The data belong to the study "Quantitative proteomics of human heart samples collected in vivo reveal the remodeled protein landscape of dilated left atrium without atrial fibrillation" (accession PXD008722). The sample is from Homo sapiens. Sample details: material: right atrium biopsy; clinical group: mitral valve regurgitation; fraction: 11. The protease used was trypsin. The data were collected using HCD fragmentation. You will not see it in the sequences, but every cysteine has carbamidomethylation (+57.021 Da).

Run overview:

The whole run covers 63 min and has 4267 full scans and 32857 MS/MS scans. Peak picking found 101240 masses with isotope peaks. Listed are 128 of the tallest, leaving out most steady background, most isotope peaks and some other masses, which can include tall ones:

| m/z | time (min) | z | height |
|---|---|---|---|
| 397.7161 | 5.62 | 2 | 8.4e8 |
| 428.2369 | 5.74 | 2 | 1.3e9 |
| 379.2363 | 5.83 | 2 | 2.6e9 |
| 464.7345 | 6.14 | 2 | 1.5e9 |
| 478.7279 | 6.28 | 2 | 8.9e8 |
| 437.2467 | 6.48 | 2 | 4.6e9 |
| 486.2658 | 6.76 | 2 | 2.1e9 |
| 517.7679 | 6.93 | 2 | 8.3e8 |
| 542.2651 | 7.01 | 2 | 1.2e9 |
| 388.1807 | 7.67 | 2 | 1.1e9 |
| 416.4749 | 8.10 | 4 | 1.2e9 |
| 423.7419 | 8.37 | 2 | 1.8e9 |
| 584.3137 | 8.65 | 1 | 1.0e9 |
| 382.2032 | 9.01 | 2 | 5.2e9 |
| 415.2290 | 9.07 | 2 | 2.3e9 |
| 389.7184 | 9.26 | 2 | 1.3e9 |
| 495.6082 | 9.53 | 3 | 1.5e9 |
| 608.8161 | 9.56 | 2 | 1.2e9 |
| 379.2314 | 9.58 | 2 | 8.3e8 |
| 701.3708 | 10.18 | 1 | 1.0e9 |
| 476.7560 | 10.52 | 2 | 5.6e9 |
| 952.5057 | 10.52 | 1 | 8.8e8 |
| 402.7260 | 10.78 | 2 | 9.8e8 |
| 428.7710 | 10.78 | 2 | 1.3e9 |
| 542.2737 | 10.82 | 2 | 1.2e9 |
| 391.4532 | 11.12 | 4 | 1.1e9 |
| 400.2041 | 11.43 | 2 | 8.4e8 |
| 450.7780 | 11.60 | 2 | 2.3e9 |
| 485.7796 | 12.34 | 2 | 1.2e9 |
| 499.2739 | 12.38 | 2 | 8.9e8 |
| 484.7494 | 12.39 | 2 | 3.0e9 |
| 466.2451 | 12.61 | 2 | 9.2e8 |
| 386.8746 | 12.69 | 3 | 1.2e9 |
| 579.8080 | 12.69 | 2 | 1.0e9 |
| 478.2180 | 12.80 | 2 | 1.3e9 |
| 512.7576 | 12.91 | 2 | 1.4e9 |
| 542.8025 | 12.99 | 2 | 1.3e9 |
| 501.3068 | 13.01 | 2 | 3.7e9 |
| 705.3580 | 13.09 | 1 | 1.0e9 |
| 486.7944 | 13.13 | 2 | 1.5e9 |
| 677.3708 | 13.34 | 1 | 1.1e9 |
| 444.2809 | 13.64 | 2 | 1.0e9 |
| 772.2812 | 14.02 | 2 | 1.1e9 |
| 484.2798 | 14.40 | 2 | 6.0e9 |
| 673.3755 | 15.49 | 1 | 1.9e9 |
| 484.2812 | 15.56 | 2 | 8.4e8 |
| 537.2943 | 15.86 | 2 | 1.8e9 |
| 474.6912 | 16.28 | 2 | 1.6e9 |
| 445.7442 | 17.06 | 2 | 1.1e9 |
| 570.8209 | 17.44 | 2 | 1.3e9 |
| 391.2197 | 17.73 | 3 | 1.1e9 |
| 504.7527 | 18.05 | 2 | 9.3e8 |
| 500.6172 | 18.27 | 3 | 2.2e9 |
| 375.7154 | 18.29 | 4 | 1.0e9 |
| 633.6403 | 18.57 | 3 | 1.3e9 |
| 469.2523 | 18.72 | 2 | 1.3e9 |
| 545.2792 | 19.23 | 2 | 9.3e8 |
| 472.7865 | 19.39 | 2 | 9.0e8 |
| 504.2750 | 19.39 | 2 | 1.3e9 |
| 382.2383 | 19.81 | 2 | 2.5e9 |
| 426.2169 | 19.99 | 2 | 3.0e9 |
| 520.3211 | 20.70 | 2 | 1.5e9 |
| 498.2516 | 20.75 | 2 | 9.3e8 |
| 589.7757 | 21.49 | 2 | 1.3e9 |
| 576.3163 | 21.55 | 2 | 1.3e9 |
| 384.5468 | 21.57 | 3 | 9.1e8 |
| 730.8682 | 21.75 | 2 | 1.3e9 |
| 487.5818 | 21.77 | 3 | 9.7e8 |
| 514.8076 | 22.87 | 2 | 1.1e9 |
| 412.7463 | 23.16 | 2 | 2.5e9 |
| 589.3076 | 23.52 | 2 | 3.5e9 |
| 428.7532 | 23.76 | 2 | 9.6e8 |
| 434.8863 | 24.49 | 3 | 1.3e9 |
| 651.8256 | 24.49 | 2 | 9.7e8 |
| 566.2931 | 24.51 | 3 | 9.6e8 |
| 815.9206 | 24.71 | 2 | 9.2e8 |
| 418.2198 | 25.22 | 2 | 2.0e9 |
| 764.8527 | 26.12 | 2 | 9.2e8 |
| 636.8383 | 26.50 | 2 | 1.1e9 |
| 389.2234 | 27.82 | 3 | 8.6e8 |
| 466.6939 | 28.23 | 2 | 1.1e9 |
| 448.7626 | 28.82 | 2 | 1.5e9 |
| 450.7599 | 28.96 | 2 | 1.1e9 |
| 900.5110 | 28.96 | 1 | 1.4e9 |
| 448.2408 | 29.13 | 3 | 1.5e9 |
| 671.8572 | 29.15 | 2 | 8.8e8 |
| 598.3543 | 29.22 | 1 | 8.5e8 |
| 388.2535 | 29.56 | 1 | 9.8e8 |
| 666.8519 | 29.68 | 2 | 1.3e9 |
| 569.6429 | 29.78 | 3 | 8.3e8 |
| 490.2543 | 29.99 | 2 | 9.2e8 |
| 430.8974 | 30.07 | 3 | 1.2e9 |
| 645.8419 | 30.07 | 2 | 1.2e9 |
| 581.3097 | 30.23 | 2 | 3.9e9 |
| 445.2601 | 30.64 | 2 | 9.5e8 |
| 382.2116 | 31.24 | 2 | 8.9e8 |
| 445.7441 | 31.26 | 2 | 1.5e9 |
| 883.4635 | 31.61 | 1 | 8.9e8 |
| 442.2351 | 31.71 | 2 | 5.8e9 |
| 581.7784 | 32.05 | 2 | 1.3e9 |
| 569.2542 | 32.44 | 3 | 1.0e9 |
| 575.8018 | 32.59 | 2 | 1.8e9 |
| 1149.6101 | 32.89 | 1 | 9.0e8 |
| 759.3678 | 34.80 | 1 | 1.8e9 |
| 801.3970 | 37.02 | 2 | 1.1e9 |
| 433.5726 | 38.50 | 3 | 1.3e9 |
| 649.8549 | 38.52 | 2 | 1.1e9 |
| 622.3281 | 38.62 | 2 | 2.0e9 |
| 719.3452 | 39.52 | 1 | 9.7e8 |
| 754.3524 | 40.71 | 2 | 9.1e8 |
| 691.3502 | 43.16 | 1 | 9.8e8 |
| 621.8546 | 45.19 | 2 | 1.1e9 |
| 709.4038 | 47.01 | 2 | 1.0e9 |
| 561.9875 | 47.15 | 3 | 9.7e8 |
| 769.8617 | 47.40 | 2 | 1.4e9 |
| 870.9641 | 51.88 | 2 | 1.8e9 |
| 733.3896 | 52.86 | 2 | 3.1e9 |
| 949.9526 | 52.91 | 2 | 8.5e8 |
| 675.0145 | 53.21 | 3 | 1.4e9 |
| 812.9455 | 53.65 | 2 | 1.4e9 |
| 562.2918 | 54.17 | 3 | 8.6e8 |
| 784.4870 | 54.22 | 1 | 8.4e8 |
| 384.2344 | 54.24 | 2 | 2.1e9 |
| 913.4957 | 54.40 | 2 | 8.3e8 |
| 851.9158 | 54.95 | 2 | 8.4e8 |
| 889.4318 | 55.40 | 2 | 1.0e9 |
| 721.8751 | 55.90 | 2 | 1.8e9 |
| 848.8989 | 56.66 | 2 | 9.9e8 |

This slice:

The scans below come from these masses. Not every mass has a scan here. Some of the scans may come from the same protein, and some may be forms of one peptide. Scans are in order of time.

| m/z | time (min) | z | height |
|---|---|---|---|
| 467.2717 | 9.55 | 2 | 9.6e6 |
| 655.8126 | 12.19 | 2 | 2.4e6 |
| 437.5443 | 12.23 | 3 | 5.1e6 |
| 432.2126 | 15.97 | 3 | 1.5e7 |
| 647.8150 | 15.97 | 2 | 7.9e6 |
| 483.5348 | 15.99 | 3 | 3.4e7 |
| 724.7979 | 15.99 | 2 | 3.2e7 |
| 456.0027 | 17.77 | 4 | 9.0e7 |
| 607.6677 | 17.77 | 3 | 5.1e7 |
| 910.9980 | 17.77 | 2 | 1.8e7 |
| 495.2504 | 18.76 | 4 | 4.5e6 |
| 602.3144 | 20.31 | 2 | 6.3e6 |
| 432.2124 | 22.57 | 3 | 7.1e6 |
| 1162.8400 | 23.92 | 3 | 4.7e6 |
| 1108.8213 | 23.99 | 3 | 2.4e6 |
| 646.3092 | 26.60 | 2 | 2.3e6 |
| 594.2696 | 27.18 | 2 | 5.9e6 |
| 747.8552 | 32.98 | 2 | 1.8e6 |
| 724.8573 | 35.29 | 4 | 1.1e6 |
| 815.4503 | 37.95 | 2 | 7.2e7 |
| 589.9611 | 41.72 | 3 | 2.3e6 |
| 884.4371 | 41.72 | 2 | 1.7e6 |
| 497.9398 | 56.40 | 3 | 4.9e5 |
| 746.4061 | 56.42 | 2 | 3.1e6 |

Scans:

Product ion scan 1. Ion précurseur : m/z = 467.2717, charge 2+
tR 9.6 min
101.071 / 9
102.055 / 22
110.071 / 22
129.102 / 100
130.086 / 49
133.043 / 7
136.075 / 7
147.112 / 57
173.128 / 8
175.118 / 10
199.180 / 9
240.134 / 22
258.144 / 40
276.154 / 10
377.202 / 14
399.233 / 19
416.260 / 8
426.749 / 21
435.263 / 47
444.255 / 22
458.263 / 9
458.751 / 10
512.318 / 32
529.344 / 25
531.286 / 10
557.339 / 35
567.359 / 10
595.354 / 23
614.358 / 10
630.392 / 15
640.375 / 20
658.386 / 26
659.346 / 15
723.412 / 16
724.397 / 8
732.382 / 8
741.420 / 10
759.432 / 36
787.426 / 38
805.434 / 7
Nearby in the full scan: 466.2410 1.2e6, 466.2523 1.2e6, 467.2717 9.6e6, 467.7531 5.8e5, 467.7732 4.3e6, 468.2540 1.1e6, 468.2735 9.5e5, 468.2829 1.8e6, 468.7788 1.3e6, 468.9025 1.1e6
Rank 1: KVSNKTEK (0.75); RSSLLTEK (0.15)
Peaks accounted for (best match): y1-H2O at 129.102 | y1 at 147.112 | y1-NH3 at 130.086 | y2-H2O at 258.144 | b7 at 787.426 | a7 at 759.432 | b5 at 557.339 | b6 at 658.386 | a5 at 529.344 | Imm-E at 102.055 | b6-H2O at 640.375 | a6 at 630.392 | y3 at 377.202 | y2 at 276.154 | p-H2O++ at 458.263 | y7 at 805.434

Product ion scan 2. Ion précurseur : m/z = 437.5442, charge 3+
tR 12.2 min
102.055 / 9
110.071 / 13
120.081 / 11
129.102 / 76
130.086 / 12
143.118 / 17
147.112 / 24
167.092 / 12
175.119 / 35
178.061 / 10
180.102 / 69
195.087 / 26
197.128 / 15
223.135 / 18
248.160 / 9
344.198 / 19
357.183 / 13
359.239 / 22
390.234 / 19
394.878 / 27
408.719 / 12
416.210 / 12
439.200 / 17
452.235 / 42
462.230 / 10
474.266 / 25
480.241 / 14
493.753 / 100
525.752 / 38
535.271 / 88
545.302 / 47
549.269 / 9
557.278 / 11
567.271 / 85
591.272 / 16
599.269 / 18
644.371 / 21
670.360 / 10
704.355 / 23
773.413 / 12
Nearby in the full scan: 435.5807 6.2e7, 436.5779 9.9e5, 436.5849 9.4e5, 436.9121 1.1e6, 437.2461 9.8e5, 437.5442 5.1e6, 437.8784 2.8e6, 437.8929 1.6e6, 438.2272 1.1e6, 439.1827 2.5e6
Rank 1: LM(ox)M(ox)SELENRR (0.99)
Peaks accounted for: y8-CH4SO++ at 493.753 | y9-CH4SO++ at 567.271 | y7++ at 452.235 | y8++ at 525.752 | y1 at 175.119 | y5++ at 344.198 | y9++ at 599.269 | y3++ at 223.135 | b2-CH4SO at 197.128 | y6++ at 408.719 | p-CH4SO+++ at 416.210 | y4-NH3 at 557.278 | y5-NH3 at 670.360 | Imm-E at 102.055

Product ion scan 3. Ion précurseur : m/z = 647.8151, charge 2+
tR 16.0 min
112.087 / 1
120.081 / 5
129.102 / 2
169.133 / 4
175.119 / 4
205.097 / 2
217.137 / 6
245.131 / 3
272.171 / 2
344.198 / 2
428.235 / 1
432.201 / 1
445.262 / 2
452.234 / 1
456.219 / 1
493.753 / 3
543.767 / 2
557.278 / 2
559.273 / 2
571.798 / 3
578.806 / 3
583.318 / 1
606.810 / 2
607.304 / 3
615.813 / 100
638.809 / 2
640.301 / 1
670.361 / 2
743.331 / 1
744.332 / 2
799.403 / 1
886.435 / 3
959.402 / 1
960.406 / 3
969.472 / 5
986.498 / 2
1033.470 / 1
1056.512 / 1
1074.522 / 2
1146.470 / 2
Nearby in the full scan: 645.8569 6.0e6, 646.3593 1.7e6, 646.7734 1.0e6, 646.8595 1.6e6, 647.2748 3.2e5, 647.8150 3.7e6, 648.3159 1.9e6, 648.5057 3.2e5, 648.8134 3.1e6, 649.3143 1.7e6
Against scan 2, this peptide measures about 16.00 Da lighter. Recurring here: that scan's y1, y5++ and y7++.
Rank 1: LMM(ox)SELENRR (0.99)
Peaks accounted for: p-CH4SO++ at 615.813 | a2 at 217.137 | y1 at 175.119 | y7-NH3 at 886.435 | b2 at 245.131 | y3 at 445.262 | p-H2O++ at 638.809 | y8-CH4SO at 986.498 | y5-NH3 at 670.361 | y5++ at 344.198 | y4-NH3 at 557.278 | y8-NH3 at 1033.470 | y7++ at 452.234 | Imm-R-NH3 at 112.087 | y6-NH3 at 799.403 | b9-CH4SO at 1056.512 | y3-NH3 at 428.235

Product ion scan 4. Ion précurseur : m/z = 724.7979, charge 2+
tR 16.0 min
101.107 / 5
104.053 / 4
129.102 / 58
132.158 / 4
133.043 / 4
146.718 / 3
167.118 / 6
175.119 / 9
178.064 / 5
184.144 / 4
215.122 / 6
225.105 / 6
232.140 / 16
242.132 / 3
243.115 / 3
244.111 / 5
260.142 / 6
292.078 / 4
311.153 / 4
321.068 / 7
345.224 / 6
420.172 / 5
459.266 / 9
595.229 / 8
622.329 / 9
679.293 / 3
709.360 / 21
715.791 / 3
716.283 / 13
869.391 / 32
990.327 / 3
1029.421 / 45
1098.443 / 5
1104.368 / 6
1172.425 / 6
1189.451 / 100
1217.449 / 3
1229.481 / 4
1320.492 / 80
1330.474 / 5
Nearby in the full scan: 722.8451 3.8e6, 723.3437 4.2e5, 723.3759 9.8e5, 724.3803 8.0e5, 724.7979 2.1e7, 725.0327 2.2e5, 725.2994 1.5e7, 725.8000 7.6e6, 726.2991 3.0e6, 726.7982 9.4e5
Rank 1: KMCCCSYNIGR (0.99)
Peaks accounted for: y9 at 1189.451 | y10 at 1320.492 | y8 at 1029.421 | y7 at 869.391 | y6 at 709.360 | y2 at 232.140 | p-NH3++ at 716.283 | y5 at 622.329 | y4 at 459.266 | y1 at 175.119 | y9++ at 595.229 | int(CC) at 321.068 | b8 at 1104.368 | y9-NH3 at 1172.425 | y3 at 345.224 | b2 at 260.142 | a1 at 101.107 | b3 at 420.172 | Imm-C(cam) at 133.043 | Imm-M at 104.053 | int(MC) at 292.078 | b7 at 990.327 | b2-NH3 at 243.115 | b2-H2O at 242.132 | b9 at 1217.449 | p-H2O++ at 715.791

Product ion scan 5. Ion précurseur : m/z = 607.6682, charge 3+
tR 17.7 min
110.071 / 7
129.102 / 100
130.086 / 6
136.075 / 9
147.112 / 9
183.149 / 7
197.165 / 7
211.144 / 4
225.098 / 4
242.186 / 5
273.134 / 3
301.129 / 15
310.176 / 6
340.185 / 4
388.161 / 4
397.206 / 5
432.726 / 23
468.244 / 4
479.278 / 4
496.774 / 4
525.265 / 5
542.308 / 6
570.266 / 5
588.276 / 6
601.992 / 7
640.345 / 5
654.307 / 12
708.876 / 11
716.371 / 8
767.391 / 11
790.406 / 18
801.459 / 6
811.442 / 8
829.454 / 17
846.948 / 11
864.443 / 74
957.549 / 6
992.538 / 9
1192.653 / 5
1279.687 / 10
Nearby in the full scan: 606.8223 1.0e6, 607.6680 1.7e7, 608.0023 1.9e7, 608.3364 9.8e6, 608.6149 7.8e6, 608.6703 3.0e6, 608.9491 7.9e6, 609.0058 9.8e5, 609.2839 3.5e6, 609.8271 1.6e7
Rank 1: KIYHSSIKPLEQSYK (0.99)
Peaks accounted for: y1-H2O at 129.102 | y7 at 864.443 | y7++ at 432.726 | y13++ at 790.406 | b7 at 829.454 | int(YH) at 301.129 | y5 at 654.307 | y12++ at 708.876 | y6 at 767.391 | y14++ at 846.948 | y11 at 1279.687 | y1 at 147.112 | Imm-Y at 136.075 | y8 at 992.538 | b7-H2O at 811.442 | b6 at 716.371 | int(PL-CO) at 183.149 | Imm-H at 110.071 | p-NH3+++ at 601.992 | y1-NH3 at 130.086 | b4 at 542.308 | b8 at 957.549 | a7 at 801.459 | y2 at 310.176 | y11++ at 640.345 | y3 at 397.206 | y4 at 525.265 | b2 at 242.186 | y10 at 1192.653 | int(PL) at 211.144 | b8++ at 479.278 | int(PLEQ) at 468.244 | int(PLE) at 340.185 | int(YHS) at 388.161 | y8++ at 496.774 | int(HS) at 225.098 | int(YH-CO) at 273.134

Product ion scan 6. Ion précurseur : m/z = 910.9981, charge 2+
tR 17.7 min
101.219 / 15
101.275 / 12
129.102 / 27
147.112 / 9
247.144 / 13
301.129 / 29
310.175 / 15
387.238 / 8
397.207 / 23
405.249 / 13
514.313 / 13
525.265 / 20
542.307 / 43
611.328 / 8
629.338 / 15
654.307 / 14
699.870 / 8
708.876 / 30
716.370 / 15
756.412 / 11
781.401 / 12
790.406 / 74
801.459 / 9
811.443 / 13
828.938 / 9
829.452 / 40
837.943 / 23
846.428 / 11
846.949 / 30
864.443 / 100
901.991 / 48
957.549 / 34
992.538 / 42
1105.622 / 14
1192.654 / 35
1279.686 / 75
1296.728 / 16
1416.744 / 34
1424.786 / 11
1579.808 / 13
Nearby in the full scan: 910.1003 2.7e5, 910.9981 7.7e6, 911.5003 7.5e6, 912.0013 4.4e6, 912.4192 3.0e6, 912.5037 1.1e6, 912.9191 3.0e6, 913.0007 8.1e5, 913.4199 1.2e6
The same neutral mass as scan 5, at another charge and at about the same time. The peaks in common include scan 5's y5, y7, y8, y10, y11, y12++, y13++ and y14++.
Rank 1: KIYHSSIKPLEQSYK (0.99)
Peaks accounted for: y7 at 864.443 | y11 at 1279.686 | y13++ at 790.406 | p-H2O++ at 901.991 | b4 at 542.307 | y8 at 992.538 | b7 at 829.452 | y10 at 1192.654 | b8 at 957.549 | y12 at 1416.744 | y14++ at 846.949 | y12++ at 708.876 | int(YH) at 301.129 | y1-H2O at 129.102 | b14++ at 837.943 | y3 at 397.207 | y4 at 525.265 | b11 at 1296.728 | b5 at 629.338 | y2 at 310.175 | b6 at 716.370 | y5 at 654.307 | y9 at 1105.622 | b7-H2O at 811.443 | y13 at 1579.808 | b3 at 405.249 | a4 at 514.313 | y13-H2O++ at 781.401 | y7-H2O at 846.428 | b13++ at 756.412 | b12 at 1424.786 | b14-H2O++ at 828.938 | a7 at 801.459 | y1 at 147.112 | b3-H2O at 387.238 | y12-H2O++ at 699.870 | b5-H2O at 611.328

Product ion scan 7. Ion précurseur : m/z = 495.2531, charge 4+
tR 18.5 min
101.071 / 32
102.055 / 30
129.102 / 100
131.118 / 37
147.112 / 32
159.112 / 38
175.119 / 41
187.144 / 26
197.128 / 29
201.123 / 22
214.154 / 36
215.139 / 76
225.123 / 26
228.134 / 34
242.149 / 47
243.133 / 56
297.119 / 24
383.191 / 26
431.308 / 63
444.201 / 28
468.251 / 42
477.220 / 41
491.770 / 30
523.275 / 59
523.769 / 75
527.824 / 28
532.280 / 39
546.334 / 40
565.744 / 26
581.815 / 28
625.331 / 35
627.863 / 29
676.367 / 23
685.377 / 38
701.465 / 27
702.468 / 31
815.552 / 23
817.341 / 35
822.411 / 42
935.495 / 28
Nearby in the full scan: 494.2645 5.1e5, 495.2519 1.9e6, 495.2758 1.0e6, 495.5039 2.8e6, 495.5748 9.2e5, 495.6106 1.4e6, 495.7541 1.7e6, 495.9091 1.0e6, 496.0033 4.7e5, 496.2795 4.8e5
Rank 1: unknown

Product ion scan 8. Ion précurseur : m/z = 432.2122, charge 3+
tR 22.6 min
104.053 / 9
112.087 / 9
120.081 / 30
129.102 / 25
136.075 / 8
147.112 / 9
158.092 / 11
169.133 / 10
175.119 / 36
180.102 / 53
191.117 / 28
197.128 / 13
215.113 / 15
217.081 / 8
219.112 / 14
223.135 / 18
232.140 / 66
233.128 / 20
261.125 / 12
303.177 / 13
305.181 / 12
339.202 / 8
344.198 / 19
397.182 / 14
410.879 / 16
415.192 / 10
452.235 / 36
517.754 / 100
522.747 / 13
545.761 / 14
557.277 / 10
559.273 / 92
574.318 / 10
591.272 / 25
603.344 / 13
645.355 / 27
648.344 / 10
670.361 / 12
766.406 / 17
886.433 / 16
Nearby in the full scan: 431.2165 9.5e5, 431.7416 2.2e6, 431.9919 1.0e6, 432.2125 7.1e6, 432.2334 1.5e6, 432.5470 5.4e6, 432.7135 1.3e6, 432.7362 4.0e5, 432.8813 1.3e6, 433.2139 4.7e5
Same neutral mass as scan 3, at another charge, but 7 min later. A modification may sit on another residue here, which would move the fragments between the two sites. Recurring here: that scan's y1, y5++ and y7++.
Rank 1: LM(ox)MSELENRR (0.99)
Peaks accounted for: y8++ at 517.754 | y9-CH4SO++ at 559.273 | y1 at 175.119 | y7++ at 452.235 | y9++ at 591.272 | a2 at 233.128 | y5++ at 344.198 | y3++ at 223.135 | y7-NH3 at 886.433 | p-CH4SO+++ at 410.879 | b2-CH4SO at 197.128 | b2 at 261.125 | y5-NH3 at 670.361 | y1-NH3 at 158.092 | y4-NH3 at 557.277 | Imm-R-NH3 at 112.087 | Imm-M at 104.053

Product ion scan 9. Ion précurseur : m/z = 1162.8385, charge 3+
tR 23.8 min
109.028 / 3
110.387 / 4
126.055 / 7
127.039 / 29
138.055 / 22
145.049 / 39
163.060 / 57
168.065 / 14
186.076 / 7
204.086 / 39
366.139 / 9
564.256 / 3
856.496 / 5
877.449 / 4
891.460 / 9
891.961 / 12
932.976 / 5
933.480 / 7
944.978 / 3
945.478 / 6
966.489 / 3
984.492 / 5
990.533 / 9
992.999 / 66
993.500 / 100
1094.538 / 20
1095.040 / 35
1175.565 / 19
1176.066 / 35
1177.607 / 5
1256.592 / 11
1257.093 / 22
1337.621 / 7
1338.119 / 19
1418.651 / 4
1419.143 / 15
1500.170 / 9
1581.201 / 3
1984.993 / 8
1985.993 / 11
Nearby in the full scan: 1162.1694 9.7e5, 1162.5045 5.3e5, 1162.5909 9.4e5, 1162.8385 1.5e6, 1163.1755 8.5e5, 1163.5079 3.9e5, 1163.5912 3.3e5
Rank 1: no confident match

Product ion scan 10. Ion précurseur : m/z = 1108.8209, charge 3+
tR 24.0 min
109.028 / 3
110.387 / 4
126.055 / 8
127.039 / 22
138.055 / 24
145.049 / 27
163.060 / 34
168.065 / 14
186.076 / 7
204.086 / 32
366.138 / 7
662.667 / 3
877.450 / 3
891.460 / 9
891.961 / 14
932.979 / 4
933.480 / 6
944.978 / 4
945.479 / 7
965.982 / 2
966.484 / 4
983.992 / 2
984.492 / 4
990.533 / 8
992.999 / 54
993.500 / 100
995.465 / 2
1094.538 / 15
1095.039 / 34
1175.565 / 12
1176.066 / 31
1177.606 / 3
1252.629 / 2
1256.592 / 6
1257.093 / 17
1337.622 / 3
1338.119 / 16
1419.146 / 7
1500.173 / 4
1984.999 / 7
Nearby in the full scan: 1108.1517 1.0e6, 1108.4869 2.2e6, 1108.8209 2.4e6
Rank 1: TN(HexNAc2Hex7)VSKFDLPNREAYK with an M+2 precursor (0.90)
Peaks accounted for: Y1++ 13C at 993.500 | Y1++ at 992.999 | Y2++ 13C at 1095.039 | HexNAc at 204.086 | Y3++ 13C at 1176.066 | HexNAc fragment at 138.055 | Y4++ 13C at 1257.093 | Y5++ 13C at 1338.119 | Y2++ at 1094.538 | Y0++ 13C at 891.961 | HexNAc-2H2O at 168.065 | Y3++ at 1175.565 | Y0++ at 891.460 | y8 at 990.533 | HexHexNAc at 366.138 | HexNAc-H2O at 186.076 | Y1 at 1984.999 | Y4++ at 1256.592 | y7 at 877.450 | Y5++ at 1337.622 | y10 at 1252.629

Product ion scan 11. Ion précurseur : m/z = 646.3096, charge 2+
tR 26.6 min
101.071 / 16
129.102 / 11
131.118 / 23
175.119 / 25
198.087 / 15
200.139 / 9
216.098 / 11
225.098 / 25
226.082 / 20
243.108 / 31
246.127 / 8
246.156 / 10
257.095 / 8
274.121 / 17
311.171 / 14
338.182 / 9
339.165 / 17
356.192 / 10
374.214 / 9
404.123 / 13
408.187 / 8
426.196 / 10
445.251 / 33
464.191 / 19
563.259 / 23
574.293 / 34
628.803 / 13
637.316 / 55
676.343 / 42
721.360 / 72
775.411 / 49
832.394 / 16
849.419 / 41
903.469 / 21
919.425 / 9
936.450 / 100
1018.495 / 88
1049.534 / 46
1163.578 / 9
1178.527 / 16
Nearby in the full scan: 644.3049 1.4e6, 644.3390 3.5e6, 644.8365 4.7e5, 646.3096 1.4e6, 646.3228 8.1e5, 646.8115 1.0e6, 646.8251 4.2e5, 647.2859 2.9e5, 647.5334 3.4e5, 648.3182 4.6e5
Rank 1: ICN(deam)QVLVCER (0.99)
Peaks accounted for: y8 at 1018.495 | y6 at 775.411 | y5 at 676.343 | y1 at 175.119 | y4 at 563.259 | y7 at 903.469 | y3 at 464.191 | b2 at 274.121 | Imm-Q at 101.071 | y9 at 1178.527 | int(CN(deam)Q) at 404.123 | a2 at 246.127

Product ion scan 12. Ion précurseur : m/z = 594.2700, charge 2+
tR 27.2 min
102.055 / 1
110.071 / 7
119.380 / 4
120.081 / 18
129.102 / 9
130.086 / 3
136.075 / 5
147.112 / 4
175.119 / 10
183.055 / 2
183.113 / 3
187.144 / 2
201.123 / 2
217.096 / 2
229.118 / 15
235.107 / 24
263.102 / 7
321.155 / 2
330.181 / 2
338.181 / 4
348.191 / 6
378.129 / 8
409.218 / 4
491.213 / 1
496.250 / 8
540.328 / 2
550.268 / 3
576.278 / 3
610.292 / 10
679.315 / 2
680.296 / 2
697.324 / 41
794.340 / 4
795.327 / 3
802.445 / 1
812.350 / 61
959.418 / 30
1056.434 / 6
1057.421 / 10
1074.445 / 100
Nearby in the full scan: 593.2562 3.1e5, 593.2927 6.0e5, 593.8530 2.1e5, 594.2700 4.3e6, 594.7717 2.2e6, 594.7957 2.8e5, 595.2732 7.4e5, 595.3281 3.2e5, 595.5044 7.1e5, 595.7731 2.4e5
Rank 1: IN(deam)FDSNSAYR (0.99)
Peaks accounted for: y9 at 1074.445 | y7 at 812.350 | y6 at 697.324 | y8 at 959.418 | int(AY) at 235.107 | Imm-F at 120.081 | b2 at 229.118 | y1 at 175.119 | y5 at 610.292 | y9-NH3 at 1057.421 | y4 at 496.250 | int(N(deam)FD) at 378.129 | int(N(deam)F) at 263.102 | a3 at 348.191 | y9-H2O at 1056.434 | Imm-Y at 136.075 | y2 at 338.181 | y3 at 409.218 | y7-H2O at 794.340 | y7-NH3 at 795.327 | y2-NH3 at 321.155 | y6-NH3 at 680.296 | y6-H2O at 679.315 | a2 at 201.123 | b4 at 491.213

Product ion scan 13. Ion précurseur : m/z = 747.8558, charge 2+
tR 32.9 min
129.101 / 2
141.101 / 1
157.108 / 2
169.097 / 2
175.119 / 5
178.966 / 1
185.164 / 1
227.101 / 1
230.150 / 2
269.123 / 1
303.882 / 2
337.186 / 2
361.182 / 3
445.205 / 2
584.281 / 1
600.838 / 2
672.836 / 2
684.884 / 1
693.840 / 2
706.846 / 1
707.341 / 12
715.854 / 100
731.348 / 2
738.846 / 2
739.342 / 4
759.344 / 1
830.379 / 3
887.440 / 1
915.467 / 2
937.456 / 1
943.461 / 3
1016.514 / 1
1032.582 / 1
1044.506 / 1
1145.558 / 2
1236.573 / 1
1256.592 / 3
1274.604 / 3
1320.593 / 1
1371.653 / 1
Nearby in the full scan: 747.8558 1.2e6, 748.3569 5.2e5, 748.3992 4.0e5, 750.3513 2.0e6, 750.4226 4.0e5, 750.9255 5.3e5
Rank 1: REYYFAITM(ox)ER (0.90)
Peaks accounted for: p-CH4SO++ at 715.854 | y1 at 175.119 | p-NH3++ at 739.342 | y10-CH4SO at 1274.604 | b10-CH4SO at 1256.592 | b7 at 943.461 | b6 at 830.379 | p-H2O++ at 738.846 | y9-CH4SO at 1145.558 | a7 at 915.467 | a5 at 731.348 | y1-H2O at 157.108 | a8 at 1016.514 | b8 at 1044.506 | b2-NH3 at 269.123 | b10 at 1320.593 | b5 at 759.344

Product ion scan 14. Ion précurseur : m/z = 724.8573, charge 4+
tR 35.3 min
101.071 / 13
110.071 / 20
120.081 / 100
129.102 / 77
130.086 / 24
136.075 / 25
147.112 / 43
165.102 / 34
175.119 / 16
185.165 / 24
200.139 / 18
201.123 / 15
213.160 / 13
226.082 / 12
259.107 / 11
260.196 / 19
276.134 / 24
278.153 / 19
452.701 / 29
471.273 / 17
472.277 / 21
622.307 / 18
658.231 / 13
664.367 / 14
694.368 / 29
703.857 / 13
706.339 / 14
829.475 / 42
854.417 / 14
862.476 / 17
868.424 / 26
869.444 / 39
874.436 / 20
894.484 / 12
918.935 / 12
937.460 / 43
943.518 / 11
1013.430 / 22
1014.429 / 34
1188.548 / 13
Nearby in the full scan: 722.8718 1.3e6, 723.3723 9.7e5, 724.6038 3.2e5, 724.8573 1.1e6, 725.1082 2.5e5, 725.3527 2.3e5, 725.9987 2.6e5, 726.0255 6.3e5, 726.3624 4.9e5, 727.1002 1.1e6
Rank 1: FQQTGKELQEGNETDEAKTIQIEMK with an M+1 precursor (0.80); FQQTGKELQEGN(deam)ETDEAKTIQIEMK (0.05)
Peaks accounted for (best match): Imm-F at 120.081 | y1-H2O at 129.102 | y1 at 147.112 | b2 at 276.134 | y1-NH3 at 130.086 | y2 at 278.153 | y7 at 862.476 | Imm-Q at 101.071 | y12++ at 703.857 | b21++ at 1188.548 | b2-NH3 at 259.107

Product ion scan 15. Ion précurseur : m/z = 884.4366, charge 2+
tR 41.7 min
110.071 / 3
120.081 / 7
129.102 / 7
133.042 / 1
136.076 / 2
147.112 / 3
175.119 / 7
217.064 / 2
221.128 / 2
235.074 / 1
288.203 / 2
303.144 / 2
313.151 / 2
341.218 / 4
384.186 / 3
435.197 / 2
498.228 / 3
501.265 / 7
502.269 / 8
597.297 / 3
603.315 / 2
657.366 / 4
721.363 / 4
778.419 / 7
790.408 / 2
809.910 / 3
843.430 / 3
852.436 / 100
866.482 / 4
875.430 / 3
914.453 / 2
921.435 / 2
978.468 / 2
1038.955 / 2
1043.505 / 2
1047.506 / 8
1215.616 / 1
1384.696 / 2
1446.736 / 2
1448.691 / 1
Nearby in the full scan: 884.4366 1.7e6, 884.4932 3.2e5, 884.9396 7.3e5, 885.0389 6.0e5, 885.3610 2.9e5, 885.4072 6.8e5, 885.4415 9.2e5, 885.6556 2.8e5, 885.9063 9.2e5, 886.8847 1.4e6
Rank 1: YRDLIEAADTIGQM(ox)R (0.90)
Peaks accounted for: p-CH4SO++ at 852.436 | b9 at 1047.506 | y1 at 175.119 | y6-CH4SO at 657.366 | y6 at 721.363 | p-H2O++ at 875.430 | b7-H2O at 843.430 | b6 at 790.408 | Imm-Y at 136.076 | y9 at 978.468 | b2-NH3 at 303.144 | y10-CH4SO at 1043.505 | b3 at 435.197 | b13 at 1446.736 | y13-CH4SO at 1384.696 | y13 at 1448.691

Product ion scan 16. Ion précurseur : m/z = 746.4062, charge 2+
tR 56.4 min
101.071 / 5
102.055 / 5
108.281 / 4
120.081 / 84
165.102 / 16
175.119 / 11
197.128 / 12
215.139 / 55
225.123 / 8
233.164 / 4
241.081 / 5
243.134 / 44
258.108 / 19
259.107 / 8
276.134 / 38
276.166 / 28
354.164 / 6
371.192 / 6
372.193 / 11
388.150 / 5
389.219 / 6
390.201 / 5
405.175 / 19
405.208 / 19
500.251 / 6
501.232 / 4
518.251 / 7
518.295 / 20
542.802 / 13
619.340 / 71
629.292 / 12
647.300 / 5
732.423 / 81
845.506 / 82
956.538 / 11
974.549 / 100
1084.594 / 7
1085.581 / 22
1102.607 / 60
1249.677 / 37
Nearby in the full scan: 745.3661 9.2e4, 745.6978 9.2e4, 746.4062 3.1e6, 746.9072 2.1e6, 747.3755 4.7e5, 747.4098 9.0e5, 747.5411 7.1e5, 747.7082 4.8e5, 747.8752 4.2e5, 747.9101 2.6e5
Rank 1: ELFQELLTLETR (0.99)
Peaks accounted for: y8 at 974.549 | Imm-F at 120.081 | y7 at 845.506 | y6 at 732.423 | y5 at 619.340 | y9 at 1102.607 | a2 at 215.139 | b2 at 243.134 | int(FQ) at 276.134 | y10 at 1249.677 | y2 at 276.166 | y9-NH3 at 1085.581 | y4 at 518.295 | y3 at 405.208 | int(QE) at 258.108 | int(FQE) at 405.175 | y9-H2O++ at 542.802 | b5-H2O at 629.292 | y1 at 175.119 | b3-H2O at 372.193 | y8-H2O at 956.538 | b2-H2O at 225.123 | y9-H2O at 1084.594 | int(LFQ) at 389.219 | int(QEL) at 371.192 | b4-H2O at 500.251 | Imm-Q at 101.071 | a1 at 102.055 | b3 at 390.201 | b5 at 647.300 | b4-NH3 at 501.232

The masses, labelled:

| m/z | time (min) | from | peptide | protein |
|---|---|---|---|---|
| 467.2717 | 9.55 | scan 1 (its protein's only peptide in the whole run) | KVSNKTEK (uncertain) | KIF13A, if the peptide is right (rests on one peptide) |
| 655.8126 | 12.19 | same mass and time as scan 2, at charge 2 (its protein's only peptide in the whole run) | LM(ox)M(ox)SELENRR | AK4 (rests on one peptide) |
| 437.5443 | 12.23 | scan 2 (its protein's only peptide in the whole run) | LM(ox)M(ox)SELENRR | AK4 (rests on one peptide) |
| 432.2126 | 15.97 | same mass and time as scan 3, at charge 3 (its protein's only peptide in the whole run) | LMM(ox)SELENRR | AK4 (rests on one peptide) |
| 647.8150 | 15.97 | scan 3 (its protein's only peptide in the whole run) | LMM(ox)SELENRR | AK4 (rests on one peptide) |
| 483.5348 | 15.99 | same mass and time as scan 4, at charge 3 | KMCCCSYNIGR | FBN1 |
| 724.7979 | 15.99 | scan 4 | KMCCCSYNIGR | FBN1 |
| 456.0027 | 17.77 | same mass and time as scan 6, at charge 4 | KIYHSSIKPLEQSYK | SRL |
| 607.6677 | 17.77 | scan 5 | KIYHSSIKPLEQSYK | SRL |
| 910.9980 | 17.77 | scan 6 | KIYHSSIKPLEQSYK | SRL |
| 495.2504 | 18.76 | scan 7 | unlabelled | - |
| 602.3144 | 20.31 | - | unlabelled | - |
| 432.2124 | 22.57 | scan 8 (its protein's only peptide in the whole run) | LM(ox)MSELENRR | AK4 (rests on one peptide) |
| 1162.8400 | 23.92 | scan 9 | unlabelled | - |
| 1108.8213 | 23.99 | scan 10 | TN(HexNAc2Hex7)VSKFDLPNREAYK with an M+2 precursor | SRL |
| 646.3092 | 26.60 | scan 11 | ICN(deam)QVLVCER | SUCLA2 |
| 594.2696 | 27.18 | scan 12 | IN(deam)FDSNSAYR | SUCLA2 |
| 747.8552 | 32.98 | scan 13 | REYYFAITM(ox)ER | SUCLA2 |
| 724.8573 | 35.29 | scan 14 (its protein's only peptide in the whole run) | FQQTGKELQEGNETDEAKTIQIEMK with an M+1 precursor (uncertain) | SCN7A (rests on one peptide) |
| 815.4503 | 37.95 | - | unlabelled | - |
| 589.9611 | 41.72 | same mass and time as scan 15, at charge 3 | YRDLIEAADTIGQM(ox)R | COG1 |
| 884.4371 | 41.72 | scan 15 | YRDLIEAADTIGQM(ox)R | COG1 |
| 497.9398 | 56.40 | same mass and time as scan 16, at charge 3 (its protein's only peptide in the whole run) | ELFQELLTLETR | DIRAS1 (rests on one peptide) |
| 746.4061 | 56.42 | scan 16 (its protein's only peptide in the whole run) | ELFQELLTLETR | DIRAS1 (rests on one peptide) |

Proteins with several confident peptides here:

- Scans 5, 6 and 10: 2 peptides of Sarcalumenin (SRL, Q86TD4). These scans cover residues 62-76 and 388-402 of its 473 residues.
- Scans 11, 12 and 13: 3 peptides of Succinate--CoA ligase [ADP-forming] subunit beta, mitochondrial (SUCLA2, Q9P2R7). These scans cover residues 151-160, 165-175 and 275-284 of its 463 residues.